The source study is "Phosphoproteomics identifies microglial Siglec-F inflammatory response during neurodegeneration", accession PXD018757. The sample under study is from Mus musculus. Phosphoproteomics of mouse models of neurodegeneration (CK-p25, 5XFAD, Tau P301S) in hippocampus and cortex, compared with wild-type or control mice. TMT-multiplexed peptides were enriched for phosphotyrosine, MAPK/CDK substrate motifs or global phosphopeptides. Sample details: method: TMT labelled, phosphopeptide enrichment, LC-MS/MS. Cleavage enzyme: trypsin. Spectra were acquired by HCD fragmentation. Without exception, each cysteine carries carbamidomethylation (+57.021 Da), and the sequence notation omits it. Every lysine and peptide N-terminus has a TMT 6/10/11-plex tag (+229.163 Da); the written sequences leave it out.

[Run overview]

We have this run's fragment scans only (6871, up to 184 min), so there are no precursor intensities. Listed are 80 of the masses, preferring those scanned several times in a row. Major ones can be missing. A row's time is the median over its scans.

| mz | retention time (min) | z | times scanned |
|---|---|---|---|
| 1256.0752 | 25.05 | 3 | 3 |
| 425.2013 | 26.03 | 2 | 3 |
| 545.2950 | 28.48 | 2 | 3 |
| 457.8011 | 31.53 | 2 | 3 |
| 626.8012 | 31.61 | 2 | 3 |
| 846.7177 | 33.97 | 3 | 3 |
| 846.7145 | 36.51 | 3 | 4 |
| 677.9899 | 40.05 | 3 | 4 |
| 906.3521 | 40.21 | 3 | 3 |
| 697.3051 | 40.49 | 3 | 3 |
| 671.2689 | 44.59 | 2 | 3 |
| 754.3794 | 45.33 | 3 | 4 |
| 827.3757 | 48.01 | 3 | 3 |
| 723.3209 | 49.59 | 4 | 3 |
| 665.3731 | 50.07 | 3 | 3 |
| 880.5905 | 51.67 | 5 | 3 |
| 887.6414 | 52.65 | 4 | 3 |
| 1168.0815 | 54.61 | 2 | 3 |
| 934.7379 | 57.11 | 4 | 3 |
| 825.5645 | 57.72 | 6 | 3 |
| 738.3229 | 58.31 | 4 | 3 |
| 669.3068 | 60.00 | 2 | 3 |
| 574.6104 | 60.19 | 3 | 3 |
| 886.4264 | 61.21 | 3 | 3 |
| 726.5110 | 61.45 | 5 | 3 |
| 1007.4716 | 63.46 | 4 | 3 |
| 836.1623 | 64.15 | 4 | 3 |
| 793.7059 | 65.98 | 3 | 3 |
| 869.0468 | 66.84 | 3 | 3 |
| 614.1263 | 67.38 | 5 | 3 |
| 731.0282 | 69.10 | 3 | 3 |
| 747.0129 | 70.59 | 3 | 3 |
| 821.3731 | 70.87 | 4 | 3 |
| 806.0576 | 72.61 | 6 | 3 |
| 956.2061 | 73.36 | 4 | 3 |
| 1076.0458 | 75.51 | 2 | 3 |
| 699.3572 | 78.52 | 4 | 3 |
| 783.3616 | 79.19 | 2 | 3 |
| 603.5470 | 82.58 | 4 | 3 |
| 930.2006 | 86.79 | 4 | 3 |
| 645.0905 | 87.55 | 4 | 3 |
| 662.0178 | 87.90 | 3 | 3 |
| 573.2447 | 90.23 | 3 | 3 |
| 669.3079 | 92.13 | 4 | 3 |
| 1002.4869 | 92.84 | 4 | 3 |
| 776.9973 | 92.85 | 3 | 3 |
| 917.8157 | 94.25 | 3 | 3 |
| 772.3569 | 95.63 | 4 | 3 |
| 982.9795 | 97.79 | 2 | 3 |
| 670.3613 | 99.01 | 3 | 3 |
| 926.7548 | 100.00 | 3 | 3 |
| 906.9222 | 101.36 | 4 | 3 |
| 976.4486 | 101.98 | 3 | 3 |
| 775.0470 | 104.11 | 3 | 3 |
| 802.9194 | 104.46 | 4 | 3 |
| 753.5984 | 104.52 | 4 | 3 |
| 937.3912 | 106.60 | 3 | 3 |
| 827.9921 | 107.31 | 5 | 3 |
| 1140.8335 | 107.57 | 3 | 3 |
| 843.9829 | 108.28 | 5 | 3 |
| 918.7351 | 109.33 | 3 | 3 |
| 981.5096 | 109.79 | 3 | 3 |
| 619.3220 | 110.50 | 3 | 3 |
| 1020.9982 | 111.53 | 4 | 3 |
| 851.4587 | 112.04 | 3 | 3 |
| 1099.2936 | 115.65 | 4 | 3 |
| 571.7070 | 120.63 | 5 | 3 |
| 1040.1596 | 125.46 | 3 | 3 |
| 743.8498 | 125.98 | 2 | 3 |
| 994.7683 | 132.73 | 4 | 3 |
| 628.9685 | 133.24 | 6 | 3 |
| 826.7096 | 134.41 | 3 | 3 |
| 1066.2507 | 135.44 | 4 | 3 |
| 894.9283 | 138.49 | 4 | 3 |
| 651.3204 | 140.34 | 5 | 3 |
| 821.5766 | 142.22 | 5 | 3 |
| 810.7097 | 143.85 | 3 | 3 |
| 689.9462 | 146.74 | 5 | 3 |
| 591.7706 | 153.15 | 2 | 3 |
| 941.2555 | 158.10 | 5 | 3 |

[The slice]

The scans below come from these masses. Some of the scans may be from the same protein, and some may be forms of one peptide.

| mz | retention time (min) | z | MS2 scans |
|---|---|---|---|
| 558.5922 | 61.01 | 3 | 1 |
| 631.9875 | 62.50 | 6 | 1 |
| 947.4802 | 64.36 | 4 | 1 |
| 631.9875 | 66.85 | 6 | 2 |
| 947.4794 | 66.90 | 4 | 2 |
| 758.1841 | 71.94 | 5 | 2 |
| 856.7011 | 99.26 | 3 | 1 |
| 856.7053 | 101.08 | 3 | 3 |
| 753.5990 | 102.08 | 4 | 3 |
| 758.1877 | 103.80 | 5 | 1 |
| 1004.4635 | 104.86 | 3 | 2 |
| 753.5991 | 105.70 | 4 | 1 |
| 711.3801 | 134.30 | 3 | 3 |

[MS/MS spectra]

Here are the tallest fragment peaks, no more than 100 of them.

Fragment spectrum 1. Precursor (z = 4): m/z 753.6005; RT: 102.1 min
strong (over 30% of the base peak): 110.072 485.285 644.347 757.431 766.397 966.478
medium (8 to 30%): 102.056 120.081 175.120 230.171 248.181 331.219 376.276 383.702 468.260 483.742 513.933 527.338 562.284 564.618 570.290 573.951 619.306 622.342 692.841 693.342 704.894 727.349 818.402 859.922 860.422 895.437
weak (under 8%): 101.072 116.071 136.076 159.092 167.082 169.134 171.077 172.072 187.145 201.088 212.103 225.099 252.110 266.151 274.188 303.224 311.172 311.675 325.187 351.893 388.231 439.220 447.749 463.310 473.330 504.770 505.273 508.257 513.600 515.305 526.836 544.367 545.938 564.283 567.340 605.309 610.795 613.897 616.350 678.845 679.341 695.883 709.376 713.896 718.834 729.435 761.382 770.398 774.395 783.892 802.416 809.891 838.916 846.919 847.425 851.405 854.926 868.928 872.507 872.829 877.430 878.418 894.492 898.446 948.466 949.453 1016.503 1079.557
Candidate peptides: {"TPSELHNDNFS[+79.9663]LS[+79.9663]TIAEGSHPNVR": "55%", "TPSELHNDNFS[+79.9663]LST[+79.9663]IAEGSHPNVR": "40%"}
From: Chondroitin sulfate proteoglycan 5 (Cspg5, Q71M36)
Interpreted peaks (best match): 102.056 (Imm-E); 110.072 (Imm-H); 120.081 (Imm-F); 175.120 (y1); 201.088 (int AE); 212.103 (int PN); 225.099 (int SH); 230.171 (whole tag); 252.110 (int HN); 274.188 (y2); 303.224 (a1); 311.172 (int PNV); 311.675 (y5++); 331.219 (b1); 383.702 (y7++); 388.231 (y3); 439.220 (y8-H2O++); 447.749 (b6++); 468.260 (y4-NH3); 483.742 (y9++); 485.285 (y4); 504.770 (b7++); 505.273 (b7++ iso1); 515.305 (b3); 562.284 (b8++); 610.795 (b9-NH3++); 616.350 (a4); 619.306 (b9++); 622.342 (y5); 644.347 (b4); 692.841 (b10++); 693.342 (b10++ iso1); 709.376 (y6); 727.349 (b11-H3PO4++); 729.435 (a5); 757.431 (b5); 766.397 (y7); 783.892 (b12-H3PO4++); 877.430 (y8-H2O); 878.418 (y8-NH3); 894.492 (b6); 895.437 (y8); 948.466 (y9-H2O); 949.453 (y9-NH3); 966.478 (y9); 1079.557 (y10)

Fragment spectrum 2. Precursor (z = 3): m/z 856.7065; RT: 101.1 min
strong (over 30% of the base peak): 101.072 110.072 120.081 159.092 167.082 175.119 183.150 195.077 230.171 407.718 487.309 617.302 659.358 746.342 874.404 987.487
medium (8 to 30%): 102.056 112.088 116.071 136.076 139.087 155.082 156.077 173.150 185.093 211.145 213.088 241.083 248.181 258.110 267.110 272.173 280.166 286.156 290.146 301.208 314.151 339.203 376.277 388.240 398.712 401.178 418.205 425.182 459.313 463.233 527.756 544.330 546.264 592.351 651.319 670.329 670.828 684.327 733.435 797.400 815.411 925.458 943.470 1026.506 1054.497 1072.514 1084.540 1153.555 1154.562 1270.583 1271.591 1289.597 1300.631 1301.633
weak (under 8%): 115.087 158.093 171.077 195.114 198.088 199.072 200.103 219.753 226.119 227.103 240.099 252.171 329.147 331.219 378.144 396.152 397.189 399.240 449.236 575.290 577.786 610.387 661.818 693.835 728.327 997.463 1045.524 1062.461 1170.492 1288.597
Candidate peptides: {"ASVGDS[+79.9663]SQEFS[+79.9663]PIQEAQQDR": "55%", "ASVGDSS[+79.9663]QEFS[+79.9663]PIQEAQQDR": "40%"}
From: AP-4 complex accessory subunit RUSC2 (Rusc2, Q80U22)
Interpreted peaks (best match): 101.072 (Imm-Q); 102.056 (Imm-E); 112.088 (Imm-R-NH3); 120.081 (Imm-F); 158.093 (y1-NH3); 175.119 (y1); 183.150 (int PI-CO); 200.103 (int AQ); 211.145 (int PI); 230.171 (whole tag); 240.099 (int QE-H2O); 258.110 (int QE); 290.146 (y2); 301.208 (b1); 329.147 (int QEA); 339.203 (int PIQ); 378.144 (int S[+79.9663]PI); 388.240 (b2); 401.178 (y3-NH3); 418.205 (y3); 459.313 (a3); 487.309 (b3); 544.330 (b4); 546.264 (y4); 617.302 (y5); 659.358 (b5); 728.327 (y6-H2O); 746.342 (y6); 815.411 (b7-H3PO4); 874.404 (y7); 943.470 (b8-H3PO4); 987.487 (y8); 1072.514 (b9-H3PO4); 1084.540 (y9); 1153.555 (y10-H3PO4); 1154.562 (y10-H3PO4 iso1); 1170.492 (b9); 1300.631 (y11-H3PO4); 1301.633 (y11-H3PO4 iso1)

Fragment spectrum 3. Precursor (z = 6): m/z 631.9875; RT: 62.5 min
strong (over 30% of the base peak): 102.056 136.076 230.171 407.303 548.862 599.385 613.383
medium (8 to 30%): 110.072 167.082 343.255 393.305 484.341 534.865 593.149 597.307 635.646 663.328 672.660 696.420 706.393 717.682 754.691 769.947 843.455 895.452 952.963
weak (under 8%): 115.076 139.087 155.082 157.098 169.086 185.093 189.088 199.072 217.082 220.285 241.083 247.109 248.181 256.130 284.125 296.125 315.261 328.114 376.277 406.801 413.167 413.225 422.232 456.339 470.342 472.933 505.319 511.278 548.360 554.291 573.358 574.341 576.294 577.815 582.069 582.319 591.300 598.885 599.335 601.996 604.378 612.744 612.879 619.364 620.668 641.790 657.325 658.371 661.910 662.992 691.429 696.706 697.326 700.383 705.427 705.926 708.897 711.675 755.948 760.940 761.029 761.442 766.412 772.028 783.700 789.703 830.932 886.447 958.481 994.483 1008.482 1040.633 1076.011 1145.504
Candidate peptides: {"LLKPGEEPSEYT[+79.9663]DEEDTKDHSKQD": "55%", "LLKPGEEPSEY[+79.9663]TDEEDTKDHSKQD": "40%"}
From: Membrane-associated progesterone receptor component 2 (Pgrmc2, Q80UU9)
Interpreted peaks (best match): 102.056 (Imm-E); 110.072 (Imm-H); 136.076 (Imm-Y); 155.082 (int PG); 157.098 (int PS-CO); 167.082 (int PS-H2O); 185.093 (int PS); 189.088 (int SE-CO); 199.072 (int SE-H2O); 217.082 (int SE); 230.171 (whole tag); 284.125 (int PGE); 315.261 (a1); 343.255 (b1); 407.303 (b3++); 413.167 (int PGEE); 413.225 (y5-H2O++); 422.232 (y5++); 456.339 (b2); 472.933 (y8+++); 484.341 (b5++); 511.278 (y9+++); 548.862 (b6++); 554.291 (y10+++); 573.358 (int SKQ); 574.341 (int DTK); 597.307 (y11+++); 604.378 (b7-H2O++); 613.383 (b7++); 619.364 (y3); 635.646 (y12+++); 658.371 (y7++); 661.910 (b8++); 696.420 (b9-H2O++); 700.383 (y8-NH3++); 705.427 (b9++); 705.926 (b9++ iso1); 706.393 (y4); 708.897 (y8++); 760.940 (b10-H2O++); 766.412 (y9++); 769.947 (b10++); 830.932 (y10++); 843.455 (y5); 886.447 (y11-H2O++); 895.452 (y11++); 952.963 (y12++); 958.481 (y6); 994.483 (y13-H3PO4++); 1076.011 (y14-H3PO4++)

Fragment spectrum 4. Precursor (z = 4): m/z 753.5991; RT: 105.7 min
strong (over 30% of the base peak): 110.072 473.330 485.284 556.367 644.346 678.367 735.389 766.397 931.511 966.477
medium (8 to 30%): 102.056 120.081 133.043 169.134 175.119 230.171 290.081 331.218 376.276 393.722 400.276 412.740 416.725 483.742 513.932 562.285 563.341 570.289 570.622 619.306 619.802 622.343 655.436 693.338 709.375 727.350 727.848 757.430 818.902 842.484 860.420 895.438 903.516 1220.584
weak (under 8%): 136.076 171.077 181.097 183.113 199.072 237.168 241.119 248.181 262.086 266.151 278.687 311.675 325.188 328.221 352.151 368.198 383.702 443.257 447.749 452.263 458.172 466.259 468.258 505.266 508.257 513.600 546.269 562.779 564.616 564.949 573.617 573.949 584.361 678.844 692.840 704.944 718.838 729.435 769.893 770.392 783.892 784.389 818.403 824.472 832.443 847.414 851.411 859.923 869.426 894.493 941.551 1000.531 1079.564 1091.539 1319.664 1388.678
Candidate peptides: {"TPSELHNDNFS[+79.9663]LS[+79.9663]TIAEGSHPNVR": "60%", "TPSELHNDNFS[+79.9663]LST[+79.9663]IAEGSHPNVR": "40%"}
From: Chondroitin sulfate proteoglycan 5 (Cspg5, Q71M36)
Interpreted peaks (best match): 102.056 (Imm-E); 110.072 (Imm-H); 120.081 (Imm-F); 175.119 (y1); 230.171 (whole tag); 311.675 (y5++); 331.218 (b1); 383.702 (y7++); 400.276 (a2); 447.749 (b6++); 468.258 (y4-NH3); 483.742 (y9++); 485.284 (y4); 562.285 (b8++); 619.306 (b9++); 622.343 (y5); 644.346 (b4); 692.840 (b10++); 693.338 (b10++ iso1); 709.375 (y6); 727.350 (b11-H3PO4++); 727.848 (b11-H3PO4++ iso1); 729.435 (a5); 757.430 (b5); 766.397 (y7); 783.892 (b12-H3PO4++); 784.389 (b12-H3PO4++ iso1); 894.493 (b6); 895.438 (y8); 966.477 (y9); 1079.564 (y10); 1220.584 (b9-NH3)

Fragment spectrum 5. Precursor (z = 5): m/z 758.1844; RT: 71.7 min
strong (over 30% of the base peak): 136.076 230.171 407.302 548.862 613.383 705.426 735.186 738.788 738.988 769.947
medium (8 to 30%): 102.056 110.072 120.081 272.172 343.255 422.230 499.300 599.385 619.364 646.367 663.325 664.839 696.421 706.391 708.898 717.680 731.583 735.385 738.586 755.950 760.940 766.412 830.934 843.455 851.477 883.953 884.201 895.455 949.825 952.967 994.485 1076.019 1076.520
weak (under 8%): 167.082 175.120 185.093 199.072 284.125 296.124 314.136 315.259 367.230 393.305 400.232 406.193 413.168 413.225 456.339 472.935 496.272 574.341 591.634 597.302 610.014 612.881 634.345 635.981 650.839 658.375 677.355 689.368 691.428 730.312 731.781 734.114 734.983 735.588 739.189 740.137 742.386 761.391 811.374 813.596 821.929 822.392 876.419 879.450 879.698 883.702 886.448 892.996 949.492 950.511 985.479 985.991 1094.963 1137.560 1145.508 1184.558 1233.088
Candidate peptides: {"LLKPGEEPSEYT[+79.9663]DEEDTKDHSKQD": "98%"}
From: Membrane-associated progesterone receptor component 2 (Pgrmc2, Q80UU9)
Interpreted peaks: 102.056 (Imm-E); 110.072 (Imm-H); 136.076 (Imm-Y); 167.082 (int PS-H2O); 185.093 (int PS); 230.171 (whole tag); 284.125 (int PGE); 296.124 (int EPS-H2O); 314.136 (int EPS); 315.259 (a1); 343.255 (b1); 407.302 (b3++); 413.168 (int PGEE); 413.225 (y5-H2O++); 422.230 (y5++); 456.339 (b2); 472.935 (y8+++); 548.862 (b6++); 574.341 (int DTK); 597.302 (y11+++); 613.383 (b7++); 619.364 (y3); 658.375 (y7++); 689.368 (y4-NH3); 696.421 (b9-H2O++); 705.426 (b9++); 706.391 (y4); 708.898 (y8++); 738.586 (precursor-H3PO4^5); 760.940 (b10-H2O++); 766.412 (y9++); 769.947 (b10++); 813.596 (b3); 821.929 (y10-H2O++); 830.934 (y10++); 843.455 (y5); 851.477 (b11++); 886.448 (y11-H2O++); 892.996 (b12-H3PO4++); 895.455 (y11++); 950.511 (b13-H3PO4++); 952.967 (y12++); 994.485 (y13-H3PO4++); 1076.019 (y14-H3PO4++); 1076.520 (y14-H3PO4++ iso1)

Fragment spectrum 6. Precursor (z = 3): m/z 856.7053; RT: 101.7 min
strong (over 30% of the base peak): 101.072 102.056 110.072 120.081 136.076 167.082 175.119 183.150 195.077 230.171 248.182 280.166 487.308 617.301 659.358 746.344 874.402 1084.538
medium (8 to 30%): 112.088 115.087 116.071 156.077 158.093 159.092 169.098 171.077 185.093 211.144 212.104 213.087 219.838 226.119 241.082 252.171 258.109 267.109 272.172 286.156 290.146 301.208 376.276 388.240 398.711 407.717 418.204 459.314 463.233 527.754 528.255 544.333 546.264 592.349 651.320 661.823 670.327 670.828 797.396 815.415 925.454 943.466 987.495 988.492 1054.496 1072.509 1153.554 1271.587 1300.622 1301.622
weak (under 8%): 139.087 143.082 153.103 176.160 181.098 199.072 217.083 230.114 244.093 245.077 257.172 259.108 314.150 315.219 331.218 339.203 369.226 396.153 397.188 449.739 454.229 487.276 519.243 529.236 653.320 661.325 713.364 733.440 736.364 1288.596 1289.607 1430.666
Candidate peptides: {"ASVGDS[+79.9663]SQEFS[+79.9663]PIQEAQQDR": "65%", "ASVGDSS[+79.9663]QEFS[+79.9663]PIQEAQQDR": "30%"}
From: AP-4 complex accessory subunit RUSC2 (Rusc2, Q80U22)
Interpreted peaks (best match): 101.072 (Imm-Q); 102.056 (Imm-E); 112.088 (Imm-R-NH3); 120.081 (Imm-F); 158.093 (y1-NH3); 175.119 (y1); 230.171 (whole tag); 290.146 (y2); 301.208 (b1); 339.203 (int PIQ); 388.240 (b2); 418.204 (y3); 459.314 (a3); 487.308 (b3); 528.255 (y4-H2O); 529.236 (y4-NH3); 544.333 (b4); 546.264 (y4); 617.301 (y5); 659.358 (b5); 746.344 (y6); 815.415 (b7-H3PO4); 874.402 (y7); 943.466 (b8-H3PO4); 987.495 (y8); 988.492 (y8 iso1); 1072.509 (b9-H3PO4); 1084.538 (y9); 1153.554 (y10-H3PO4); 1300.622 (y11-H3PO4); 1301.622 (y11-H3PO4 iso1)

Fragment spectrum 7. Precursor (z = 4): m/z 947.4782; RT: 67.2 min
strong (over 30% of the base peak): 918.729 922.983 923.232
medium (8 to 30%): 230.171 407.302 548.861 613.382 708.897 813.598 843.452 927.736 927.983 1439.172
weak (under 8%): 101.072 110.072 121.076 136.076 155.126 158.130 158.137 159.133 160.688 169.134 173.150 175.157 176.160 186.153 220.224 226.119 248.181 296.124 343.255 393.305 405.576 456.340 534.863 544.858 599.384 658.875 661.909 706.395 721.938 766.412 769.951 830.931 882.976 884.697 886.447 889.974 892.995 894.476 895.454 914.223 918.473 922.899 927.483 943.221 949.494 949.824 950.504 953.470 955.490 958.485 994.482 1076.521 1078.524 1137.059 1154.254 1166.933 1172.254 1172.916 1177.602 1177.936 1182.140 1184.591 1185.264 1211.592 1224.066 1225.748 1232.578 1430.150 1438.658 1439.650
Same neutral mass as scan 5, in a different charge state, but 4 min earlier. Recurring here: scan 5's b7++, b10++, y4, y5, y8++, y9++, y10++ and y11++.
Candidate peptides: {"LLKPGEEPSEYT[+79.9663]DEEDTKDHSKQD": "90%", "LLKPGEEPS[+79.9663]EYTDEEDTKDHSKQD": "5%"}
From: Membrane-associated progesterone receptor component 2 (Pgrmc2, Q80UU9)
Interpreted peaks (best match): 101.072 (Imm-Q); 110.072 (Imm-H); 136.076 (Imm-Y); 230.171 (whole tag); 343.255 (b1); 407.302 (b3++); 456.340 (b2); 548.861 (b6++); 613.382 (b7++); 661.909 (b8++); 706.395 (y4); 708.897 (y8++); 766.412 (y9++); 769.951 (b10++); 813.598 (b3); 830.931 (y10++); 843.452 (y5); 886.447 (y11-H2O++); 892.995 (b12-H3PO4++); 895.454 (y11++); 922.983 (precursor-H3PO4++++); 923.232 (precursor-H3PO4++++ iso1); 943.221 (precursor-NH3++++); 950.504 (b13-H3PO4++); 958.485 (y6); 994.482 (y13-H3PO4++); 1137.059 (b16-H3PO4++); 1225.748 (b7); 1232.578 (y17-H3PO4++); 1438.658 (y21-H3PO4++)

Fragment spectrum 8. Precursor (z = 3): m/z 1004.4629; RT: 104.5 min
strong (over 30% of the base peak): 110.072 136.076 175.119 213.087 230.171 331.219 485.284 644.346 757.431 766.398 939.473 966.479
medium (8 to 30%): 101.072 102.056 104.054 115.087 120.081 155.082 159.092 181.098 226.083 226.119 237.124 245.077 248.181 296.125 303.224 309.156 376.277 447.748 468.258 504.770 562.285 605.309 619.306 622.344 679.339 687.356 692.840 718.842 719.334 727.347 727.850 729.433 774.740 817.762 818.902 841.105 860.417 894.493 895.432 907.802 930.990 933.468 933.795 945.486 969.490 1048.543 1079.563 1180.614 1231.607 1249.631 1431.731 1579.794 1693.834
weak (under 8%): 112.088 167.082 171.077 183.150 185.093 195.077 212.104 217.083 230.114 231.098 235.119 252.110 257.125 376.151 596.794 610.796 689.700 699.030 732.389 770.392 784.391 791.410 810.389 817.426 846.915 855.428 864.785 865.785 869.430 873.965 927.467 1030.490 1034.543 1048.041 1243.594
Candidate peptides: {"TPSELHNDNFS[+79.9663]LS[+79.9663]TIAEGSHPNVR": "90%", "TPSELHNDNFS[+79.9663]LST[+79.9663]IAEGSHPNVR": "5%"}
From: Chondroitin sulfate proteoglycan 5 (Cspg5, Q71M36)
Interpreted peaks (best match): 102.056 (Imm-E); 110.072 (Imm-H); 112.088 (Imm-R-NH3); 120.081 (Imm-F); 167.082 (int PS-H2O); 175.119 (y1); 185.093 (int PS); 212.104 (int PN); 217.083 (int SE); 230.171 (whole tag); 235.119 (int HP); 252.110 (int HN); 303.224 (a1); 331.219 (b1); 447.748 (b6++); 468.258 (y4-NH3); 485.284 (y4); 504.770 (b7++); 562.285 (b8++); 610.796 (b9-NH3++); 619.306 (b9++); 622.344 (y5); 644.346 (b4); 692.840 (b10++); 727.347 (b11-H3PO4++); 727.850 (b11-H3PO4++ iso1); 729.433 (a5); 757.431 (b5); 766.398 (y7); 894.493 (b6); 966.479 (y9); 1079.563 (y10); 1180.614 (y11); 1249.631 (y12-H3PO4)

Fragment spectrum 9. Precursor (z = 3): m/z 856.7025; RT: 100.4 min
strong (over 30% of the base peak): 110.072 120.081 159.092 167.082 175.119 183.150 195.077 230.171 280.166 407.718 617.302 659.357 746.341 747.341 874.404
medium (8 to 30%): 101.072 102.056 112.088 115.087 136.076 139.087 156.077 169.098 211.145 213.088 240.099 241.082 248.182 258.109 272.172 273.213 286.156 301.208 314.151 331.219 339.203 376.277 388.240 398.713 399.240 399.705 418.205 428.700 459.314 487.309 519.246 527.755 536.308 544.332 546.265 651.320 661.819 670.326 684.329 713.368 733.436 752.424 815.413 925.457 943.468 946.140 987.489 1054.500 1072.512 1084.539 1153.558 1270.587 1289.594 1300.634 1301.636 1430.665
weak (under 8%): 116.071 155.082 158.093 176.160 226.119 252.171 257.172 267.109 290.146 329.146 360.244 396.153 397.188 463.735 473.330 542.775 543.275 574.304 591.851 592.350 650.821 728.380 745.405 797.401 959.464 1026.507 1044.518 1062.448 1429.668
Candidate peptides: {"ASVGDS[+79.9663]SQEFS[+79.9663]PIQEAQQDR": "60%", "ASVGDSS[+79.9663]QEFS[+79.9663]PIQEAQQDR": "40%"}
From: AP-4 complex accessory subunit RUSC2 (Rusc2, Q80U22)
Interpreted peaks (best match): 101.072 (Imm-Q); 102.056 (Imm-E); 112.088 (Imm-R-NH3); 120.081 (Imm-F); 158.093 (y1-NH3); 175.119 (y1); 230.171 (whole tag); 273.213 (a1); 290.146 (y2); 301.208 (b1); 329.146 (int QEA); 339.203 (int PIQ); 360.244 (a2); 388.240 (b2); 418.205 (y3); 428.700 (y7-H2O++); 459.314 (a3); 487.309 (b3); 542.775 (y9++); 543.275 (y9++ iso1); 544.332 (b4); 546.265 (y4); 617.302 (y5); 650.821 (y11-H3PO4++); 651.320 (y11-H3PO4++ iso1); 659.357 (b5); 728.380 (b6-H3PO4); 746.341 (y6); 815.413 (b7-H3PO4); 874.404 (y7); 943.468 (b8-H3PO4); 987.489 (y8); 1072.512 (b9-H3PO4); 1084.539 (y9); 1153.558 (y10-H3PO4); 1300.634 (y11-H3PO4); 1301.636 (y11-H3PO4 iso1); 1429.668 (y12-H3PO4)

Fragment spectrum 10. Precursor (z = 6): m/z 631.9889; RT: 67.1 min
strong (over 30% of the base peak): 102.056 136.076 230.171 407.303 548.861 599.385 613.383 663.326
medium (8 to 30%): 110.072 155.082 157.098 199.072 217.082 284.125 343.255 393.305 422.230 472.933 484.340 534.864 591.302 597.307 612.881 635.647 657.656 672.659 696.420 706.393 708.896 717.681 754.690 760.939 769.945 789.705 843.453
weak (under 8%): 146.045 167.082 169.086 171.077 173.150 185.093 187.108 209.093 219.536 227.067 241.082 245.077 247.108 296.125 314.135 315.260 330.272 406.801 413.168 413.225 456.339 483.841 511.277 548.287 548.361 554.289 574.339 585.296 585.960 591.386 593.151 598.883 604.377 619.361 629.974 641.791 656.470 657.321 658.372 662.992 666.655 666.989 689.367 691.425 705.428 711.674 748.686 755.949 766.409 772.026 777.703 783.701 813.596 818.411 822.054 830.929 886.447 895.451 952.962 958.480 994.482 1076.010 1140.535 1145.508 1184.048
Same neutral mass as scan 5, at another charge, but 5 min earlier. The peaks in common include scan 5's y7++, y8++, y8+++, y9++, y10++, y11++, y11+++ and y12++.
Candidate peptides: {"LLKPGEEPSEYT[+79.9663]DEEDTKDHSKQD": "80%", "LLKPGEEPSEY[+79.9663]TDEEDTKDHSKQD": "15%"}
From: Membrane-associated progesterone receptor component 2 (Pgrmc2, Q80UU9)
Interpreted peaks (best match): 102.056 (Imm-E); 110.072 (Imm-H); 136.076 (Imm-Y); 155.082 (int PG); 157.098 (int PS-CO); 167.082 (int PS-H2O); 185.093 (int PS); 199.072 (int SE-H2O); 217.082 (int SE); 230.171 (whole tag); 245.077 (y2-NH3); 284.125 (int PGE); 296.125 (int EPS-H2O); 314.135 (int EPS); 315.260 (a1); 343.255 (b1); 407.303 (b3++); 413.168 (int PGEE); 413.225 (y5-H2O++); 422.230 (y5++); 456.339 (b2); 472.933 (y8+++); 484.340 (b5++); 511.277 (y9+++); 548.861 (b6++); 554.289 (y10+++); 574.339 (int DTK); 597.307 (y11+++); 604.377 (b7-H2O++); 613.383 (b7++); 619.361 (y3); 635.647 (y12+++); 658.372 (y7++); 689.367 (y4-NH3); 696.420 (b9-H2O++); 705.428 (b9++); 706.393 (y4); 708.896 (y8++); 760.939 (b10-H2O++); 766.409 (y9++); 769.945 (b10++); 813.596 (b3); 830.929 (y10++); 843.453 (y5); 886.447 (y11-H2O++); 895.451 (y11++); 952.962 (y12++); 958.480 (y6); 994.482 (y13-H3PO4++); 1076.010 (y14-H3PO4++); 1140.535 (y15-H3PO4++); 1184.048 (y16-H3PO4++)

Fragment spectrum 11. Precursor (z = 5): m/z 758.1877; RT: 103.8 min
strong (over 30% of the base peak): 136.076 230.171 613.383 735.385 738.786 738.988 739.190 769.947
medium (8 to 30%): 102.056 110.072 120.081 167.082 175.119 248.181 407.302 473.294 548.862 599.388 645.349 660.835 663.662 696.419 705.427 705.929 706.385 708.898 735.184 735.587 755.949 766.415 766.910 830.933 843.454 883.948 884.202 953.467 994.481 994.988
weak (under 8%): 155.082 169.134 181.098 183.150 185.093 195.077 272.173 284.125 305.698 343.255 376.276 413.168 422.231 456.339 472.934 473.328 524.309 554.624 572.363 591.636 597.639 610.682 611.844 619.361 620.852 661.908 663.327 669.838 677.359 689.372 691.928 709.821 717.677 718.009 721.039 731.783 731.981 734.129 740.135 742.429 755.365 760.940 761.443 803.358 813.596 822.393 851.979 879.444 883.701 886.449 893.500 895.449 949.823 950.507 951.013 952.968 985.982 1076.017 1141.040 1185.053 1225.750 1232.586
Same precursor as scan 5, but 32 min later. The peaks in common include that scan's y5, y5++, y8++, y8+++, y9++, y10++, y11++ and y12++.
Candidate peptides: {"LLKPGEEPSEYT[+79.9663]DEEDTKDHSKQD": "95%"}
From: Membrane-associated progesterone receptor component 2 (Pgrmc2, Q80UU9)
Interpreted peaks: 102.056 (Imm-E); 110.072 (Imm-H); 136.076 (Imm-Y); 230.171 (whole tag); 284.125 (int PGE); 343.255 (b1); 407.302 (b3++); 413.168 (int PGEE); 422.231 (y5++); 456.339 (b2); 472.934 (y8+++); 548.862 (b6++); 613.383 (b7++); 619.361 (y3); 661.908 (b8++); 689.372 (y4-NH3); 696.419 (b9-H2O++); 705.427 (b9++); 705.929 (b9++ iso1); 708.898 (y8++); 760.940 (b10-H2O++); 761.443 (b10-H2O++ iso1); 766.415 (y9++); 766.910 (y9++ iso1); 769.947 (b10++); 813.596 (b3); 830.933 (y10++); 843.454 (y5); 886.449 (y11-H2O++); 895.449 (y11++); 950.507 (b13-H3PO4++); 952.968 (y12++); 953.467 (y12++ iso1); 994.481 (y13-H3PO4++); 994.988 (y13-H3PO4++ iso1); 1076.017 (y14-H3PO4++); 1225.750 (b7); 1232.586 (y17-H3PO4++)

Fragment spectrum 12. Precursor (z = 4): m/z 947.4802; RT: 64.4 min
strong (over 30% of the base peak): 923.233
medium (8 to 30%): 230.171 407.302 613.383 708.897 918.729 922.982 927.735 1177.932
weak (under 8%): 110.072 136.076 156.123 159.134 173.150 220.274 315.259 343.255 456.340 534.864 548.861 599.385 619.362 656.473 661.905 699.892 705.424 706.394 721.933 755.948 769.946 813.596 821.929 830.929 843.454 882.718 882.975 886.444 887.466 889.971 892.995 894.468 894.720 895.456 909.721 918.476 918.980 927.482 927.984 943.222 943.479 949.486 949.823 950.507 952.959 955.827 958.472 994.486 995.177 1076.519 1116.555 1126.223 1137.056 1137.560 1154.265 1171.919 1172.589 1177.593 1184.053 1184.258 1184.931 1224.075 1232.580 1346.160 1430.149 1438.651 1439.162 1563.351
The same neutral mass as scan 5, at another charge, but 7 min earlier. Shared peaks include that scan's b10++, y3, y4, y5, y8++, y10++, y11++ and y12++.
Candidate peptides: {"LLKPGEEPSEYT[+79.9663]DEEDTKDHSKQD": "95%"}
From: Membrane-associated progesterone receptor component 2 (Pgrmc2, Q80UU9)
Interpreted peaks: 110.072 (Imm-H); 136.076 (Imm-Y); 230.171 (whole tag); 315.259 (a1); 343.255 (b1); 407.302 (b3++); 456.340 (b2); 548.861 (b6++); 613.383 (b7++); 619.362 (y3); 661.905 (b8++); 699.892 (y8-H2O++); 705.424 (b9++); 706.394 (y4); 708.897 (y8++); 769.946 (b10++); 813.596 (b3); 821.929 (y10-H2O++); 830.929 (y10++); 843.454 (y5); 886.444 (y11-H2O++); 892.995 (b12-H3PO4++); 895.456 (y11++); 922.982 (precursor-H3PO4++++); 923.233 (precursor-H3PO4++++ iso1); 943.222 (precursor-NH3++++); 943.479 (precursor-NH3++++ iso1); 950.507 (b13-H3PO4++); 952.959 (y12++); 958.472 (y6); 994.486 (y13-H3PO4++); 1137.056 (b16-H3PO4++); 1137.560 (b16-H3PO4++ iso1); 1184.053 (y16-H3PO4++); 1232.580 (y17-H3PO4++); 1438.651 (y21-H3PO4++); 1439.162 (y21-H3PO4++ iso1)

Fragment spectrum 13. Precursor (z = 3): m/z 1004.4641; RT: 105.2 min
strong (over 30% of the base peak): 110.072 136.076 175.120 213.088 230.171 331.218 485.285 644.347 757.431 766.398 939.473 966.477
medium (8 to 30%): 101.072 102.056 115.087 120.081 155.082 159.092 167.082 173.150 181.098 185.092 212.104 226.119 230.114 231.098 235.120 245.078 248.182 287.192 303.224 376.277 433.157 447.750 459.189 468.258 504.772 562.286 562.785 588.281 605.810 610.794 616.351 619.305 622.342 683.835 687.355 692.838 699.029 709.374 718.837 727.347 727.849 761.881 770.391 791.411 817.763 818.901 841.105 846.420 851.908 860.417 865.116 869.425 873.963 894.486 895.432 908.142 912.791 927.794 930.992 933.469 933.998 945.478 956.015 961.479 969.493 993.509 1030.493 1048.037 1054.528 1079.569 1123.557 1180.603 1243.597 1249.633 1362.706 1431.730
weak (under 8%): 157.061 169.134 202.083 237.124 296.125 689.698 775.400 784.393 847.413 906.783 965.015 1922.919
Same precursor as scan 8. Shared peaks include that scan's b10++, y1, y4, y5, y7, y9, y10 and y11.
Candidate peptides: {"TPSELHNDNFS[+79.9663]LS[+79.9663]TIAEGSHPNVR": "85%", "TPSELHNDNFS[+79.9663]LST[+79.9663]IAEGSHPNVR": "10%"}
From: Chondroitin sulfate proteoglycan 5 (Cspg5, Q71M36)
Interpreted peaks (best match): 102.056 (Imm-E); 110.072 (Imm-H); 120.081 (Imm-F); 167.082 (int PS-H2O); 175.120 (y1); 185.092 (int PS); 212.104 (int PN); 230.171 (whole tag); 235.120 (int HP); 303.224 (a1); 331.218 (b1); 447.750 (b6++); 468.258 (y4-NH3); 485.285 (y4); 504.772 (b7++); 562.286 (b8++); 562.785 (b8++ iso1); 610.794 (b9-NH3++); 616.351 (a4); 619.305 (b9++); 622.342 (y5); 644.347 (b4); 683.835 (b10-H2O++); 692.838 (b10++); 709.374 (y6); 727.347 (b11-H3PO4++); 727.849 (b11-H3PO4++ iso1); 757.431 (b5); 766.398 (y7); 894.486 (b6); 895.432 (y8); 966.477 (y9); 1079.569 (y10); 1123.557 (b8); 1180.603 (y11); 1249.633 (y12-H3PO4); 1362.706 (y13-H3PO4)

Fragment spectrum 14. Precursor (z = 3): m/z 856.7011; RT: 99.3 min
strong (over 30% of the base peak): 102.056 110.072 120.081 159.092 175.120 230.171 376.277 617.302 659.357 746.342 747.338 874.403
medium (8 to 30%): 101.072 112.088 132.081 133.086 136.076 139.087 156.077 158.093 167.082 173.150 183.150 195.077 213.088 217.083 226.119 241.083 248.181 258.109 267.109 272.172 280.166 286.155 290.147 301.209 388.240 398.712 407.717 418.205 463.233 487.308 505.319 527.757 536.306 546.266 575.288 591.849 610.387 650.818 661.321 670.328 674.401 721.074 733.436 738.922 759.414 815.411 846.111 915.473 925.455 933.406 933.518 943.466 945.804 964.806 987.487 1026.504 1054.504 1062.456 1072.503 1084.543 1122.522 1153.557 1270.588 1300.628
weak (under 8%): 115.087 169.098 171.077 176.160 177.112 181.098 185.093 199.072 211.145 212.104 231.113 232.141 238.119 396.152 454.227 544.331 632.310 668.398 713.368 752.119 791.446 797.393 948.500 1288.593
Candidate peptides: {"ASVGDS[+79.9663]SQEFS[+79.9663]PIQEAQQDR": "55%", "ASVGDSS[+79.9663]QEFS[+79.9663]PIQEAQQDR": "45%"}
From: AP-4 complex accessory subunit RUSC2 (Rusc2, Q80U22)
Interpreted peaks (best match): 101.072 (Imm-Q); 102.056 (Imm-E); 112.088 (Imm-R-NH3); 120.081 (Imm-F); 158.093 (y1-NH3); 175.120 (y1); 230.171 (whole tag); 290.147 (y2); 301.209 (b1); 388.240 (b2); 418.205 (y3); 487.308 (b3); 544.331 (b4); 546.266 (y4); 617.302 (y5); 650.818 (y11-H3PO4++); 659.357 (b5); 746.342 (y6); 815.411 (b7-H3PO4); 874.403 (y7); 943.466 (b8-H3PO4); 987.487 (y8); 1072.503 (b9-H3PO4); 1084.543 (y9); 1153.557 (y10-H3PO4); 1300.628 (y11-H3PO4)

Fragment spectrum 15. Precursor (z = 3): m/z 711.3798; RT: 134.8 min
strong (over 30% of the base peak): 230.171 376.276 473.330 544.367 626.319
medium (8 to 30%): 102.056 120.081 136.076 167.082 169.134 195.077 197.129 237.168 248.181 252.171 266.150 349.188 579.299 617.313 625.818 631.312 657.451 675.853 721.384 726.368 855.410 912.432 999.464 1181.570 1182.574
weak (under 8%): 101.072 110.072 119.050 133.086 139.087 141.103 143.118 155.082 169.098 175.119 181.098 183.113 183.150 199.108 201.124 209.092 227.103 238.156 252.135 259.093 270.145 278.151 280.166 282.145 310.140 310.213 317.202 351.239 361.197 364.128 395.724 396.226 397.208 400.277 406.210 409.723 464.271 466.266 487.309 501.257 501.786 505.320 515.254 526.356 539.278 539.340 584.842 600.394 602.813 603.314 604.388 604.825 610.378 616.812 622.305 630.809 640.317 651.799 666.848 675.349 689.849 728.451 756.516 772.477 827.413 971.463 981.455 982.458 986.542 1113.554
Candidate peptides: {"SFDFEGSLS[+79.9663]PVIAPK": "99%"}
From: Anaphase-promoting complex subunit 1 (Anapc1, P53995)
Interpreted peaks: 102.056 (Imm-E); 120.081 (Imm-F); 230.171 (whole tag); 237.168 (y2++); 310.213 (int PVI); 317.202 (b1); 364.128 (int S[+79.9663]PV); 376.276 (y1); 464.271 (b2); 473.330 (y2); 501.786 (y7-H2O++); 526.356 (y3-H2O); 544.367 (y3); 579.299 (b3); 657.451 (y4); 726.368 (b4); 756.516 (y5); 827.413 (a5); 855.410 (b5); 912.432 (b6); 971.463 (a7); 981.455 (b7-H2O); 982.458 (b7-H2O iso1); 999.464 (b7); 1181.570 (b9-H3PO4); 1182.574 (b9-H3PO4 iso1)

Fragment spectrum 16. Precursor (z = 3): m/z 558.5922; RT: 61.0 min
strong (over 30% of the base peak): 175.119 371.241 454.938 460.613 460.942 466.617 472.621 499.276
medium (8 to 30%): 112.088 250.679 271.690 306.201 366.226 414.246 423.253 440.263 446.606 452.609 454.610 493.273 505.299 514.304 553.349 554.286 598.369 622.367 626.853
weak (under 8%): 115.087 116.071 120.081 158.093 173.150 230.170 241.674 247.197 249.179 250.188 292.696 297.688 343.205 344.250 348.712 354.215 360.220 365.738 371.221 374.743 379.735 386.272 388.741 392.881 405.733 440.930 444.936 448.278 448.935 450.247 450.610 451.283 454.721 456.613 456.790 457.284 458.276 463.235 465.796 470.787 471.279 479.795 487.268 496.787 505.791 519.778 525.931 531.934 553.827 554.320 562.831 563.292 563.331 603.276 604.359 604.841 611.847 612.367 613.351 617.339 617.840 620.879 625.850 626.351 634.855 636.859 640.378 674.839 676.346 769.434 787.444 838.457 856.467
Candidate peptides: unknown

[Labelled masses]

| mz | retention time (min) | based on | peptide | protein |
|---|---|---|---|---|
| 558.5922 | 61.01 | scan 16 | unknown | - |
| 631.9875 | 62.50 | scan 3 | LLKPGEEPSEYT[+79.9663]DEEDTKDHSKQD (site uncertain) | Pgrmc2 |
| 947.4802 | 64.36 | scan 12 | LLKPGEEPSEYT[+79.9663]DEEDTKDHSKQD | Pgrmc2 |
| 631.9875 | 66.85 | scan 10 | LLKPGEEPSEYT[+79.9663]DEEDTKDHSKQD (site uncertain) | Pgrmc2 |
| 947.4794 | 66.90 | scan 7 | LLKPGEEPSEYT[+79.9663]DEEDTKDHSKQD (site uncertain) | Pgrmc2 |
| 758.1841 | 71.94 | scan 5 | LLKPGEEPSEYT[+79.9663]DEEDTKDHSKQD | Pgrmc2 |
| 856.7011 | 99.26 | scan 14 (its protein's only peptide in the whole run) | ASVGDS[+79.9663]SQEFS[+79.9663]PIQEAQQDR (site uncertain) | Rusc2 (rests on one peptide) |
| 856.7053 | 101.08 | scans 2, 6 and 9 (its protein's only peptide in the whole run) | ASVGDS[+79.9663]SQEFS[+79.9663]PIQEAQQDR (site uncertain) | Rusc2 (rests on one peptide) |
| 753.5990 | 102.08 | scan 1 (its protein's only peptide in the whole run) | TPSELHNDNFS[+79.9663]LS[+79.9663]TIAEGSHPNVR (site uncertain) | Cspg5 (rests on one peptide) |
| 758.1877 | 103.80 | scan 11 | LLKPGEEPSEYT[+79.9663]DEEDTKDHSKQD | Pgrmc2 |
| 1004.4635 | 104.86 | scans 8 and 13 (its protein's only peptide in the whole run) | TPSELHNDNFS[+79.9663]LS[+79.9663]TIAEGSHPNVR (site uncertain) | Cspg5 (rests on one peptide) |
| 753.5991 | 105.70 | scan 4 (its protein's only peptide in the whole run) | TPSELHNDNFS[+79.9663]LS[+79.9663]TIAEGSHPNVR (site uncertain) | Cspg5 (rests on one peptide) |
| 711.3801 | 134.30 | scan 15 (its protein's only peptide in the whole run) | SFDFEGSLS[+79.9663]PVIAPK | Anapc1 (rests on one peptide) |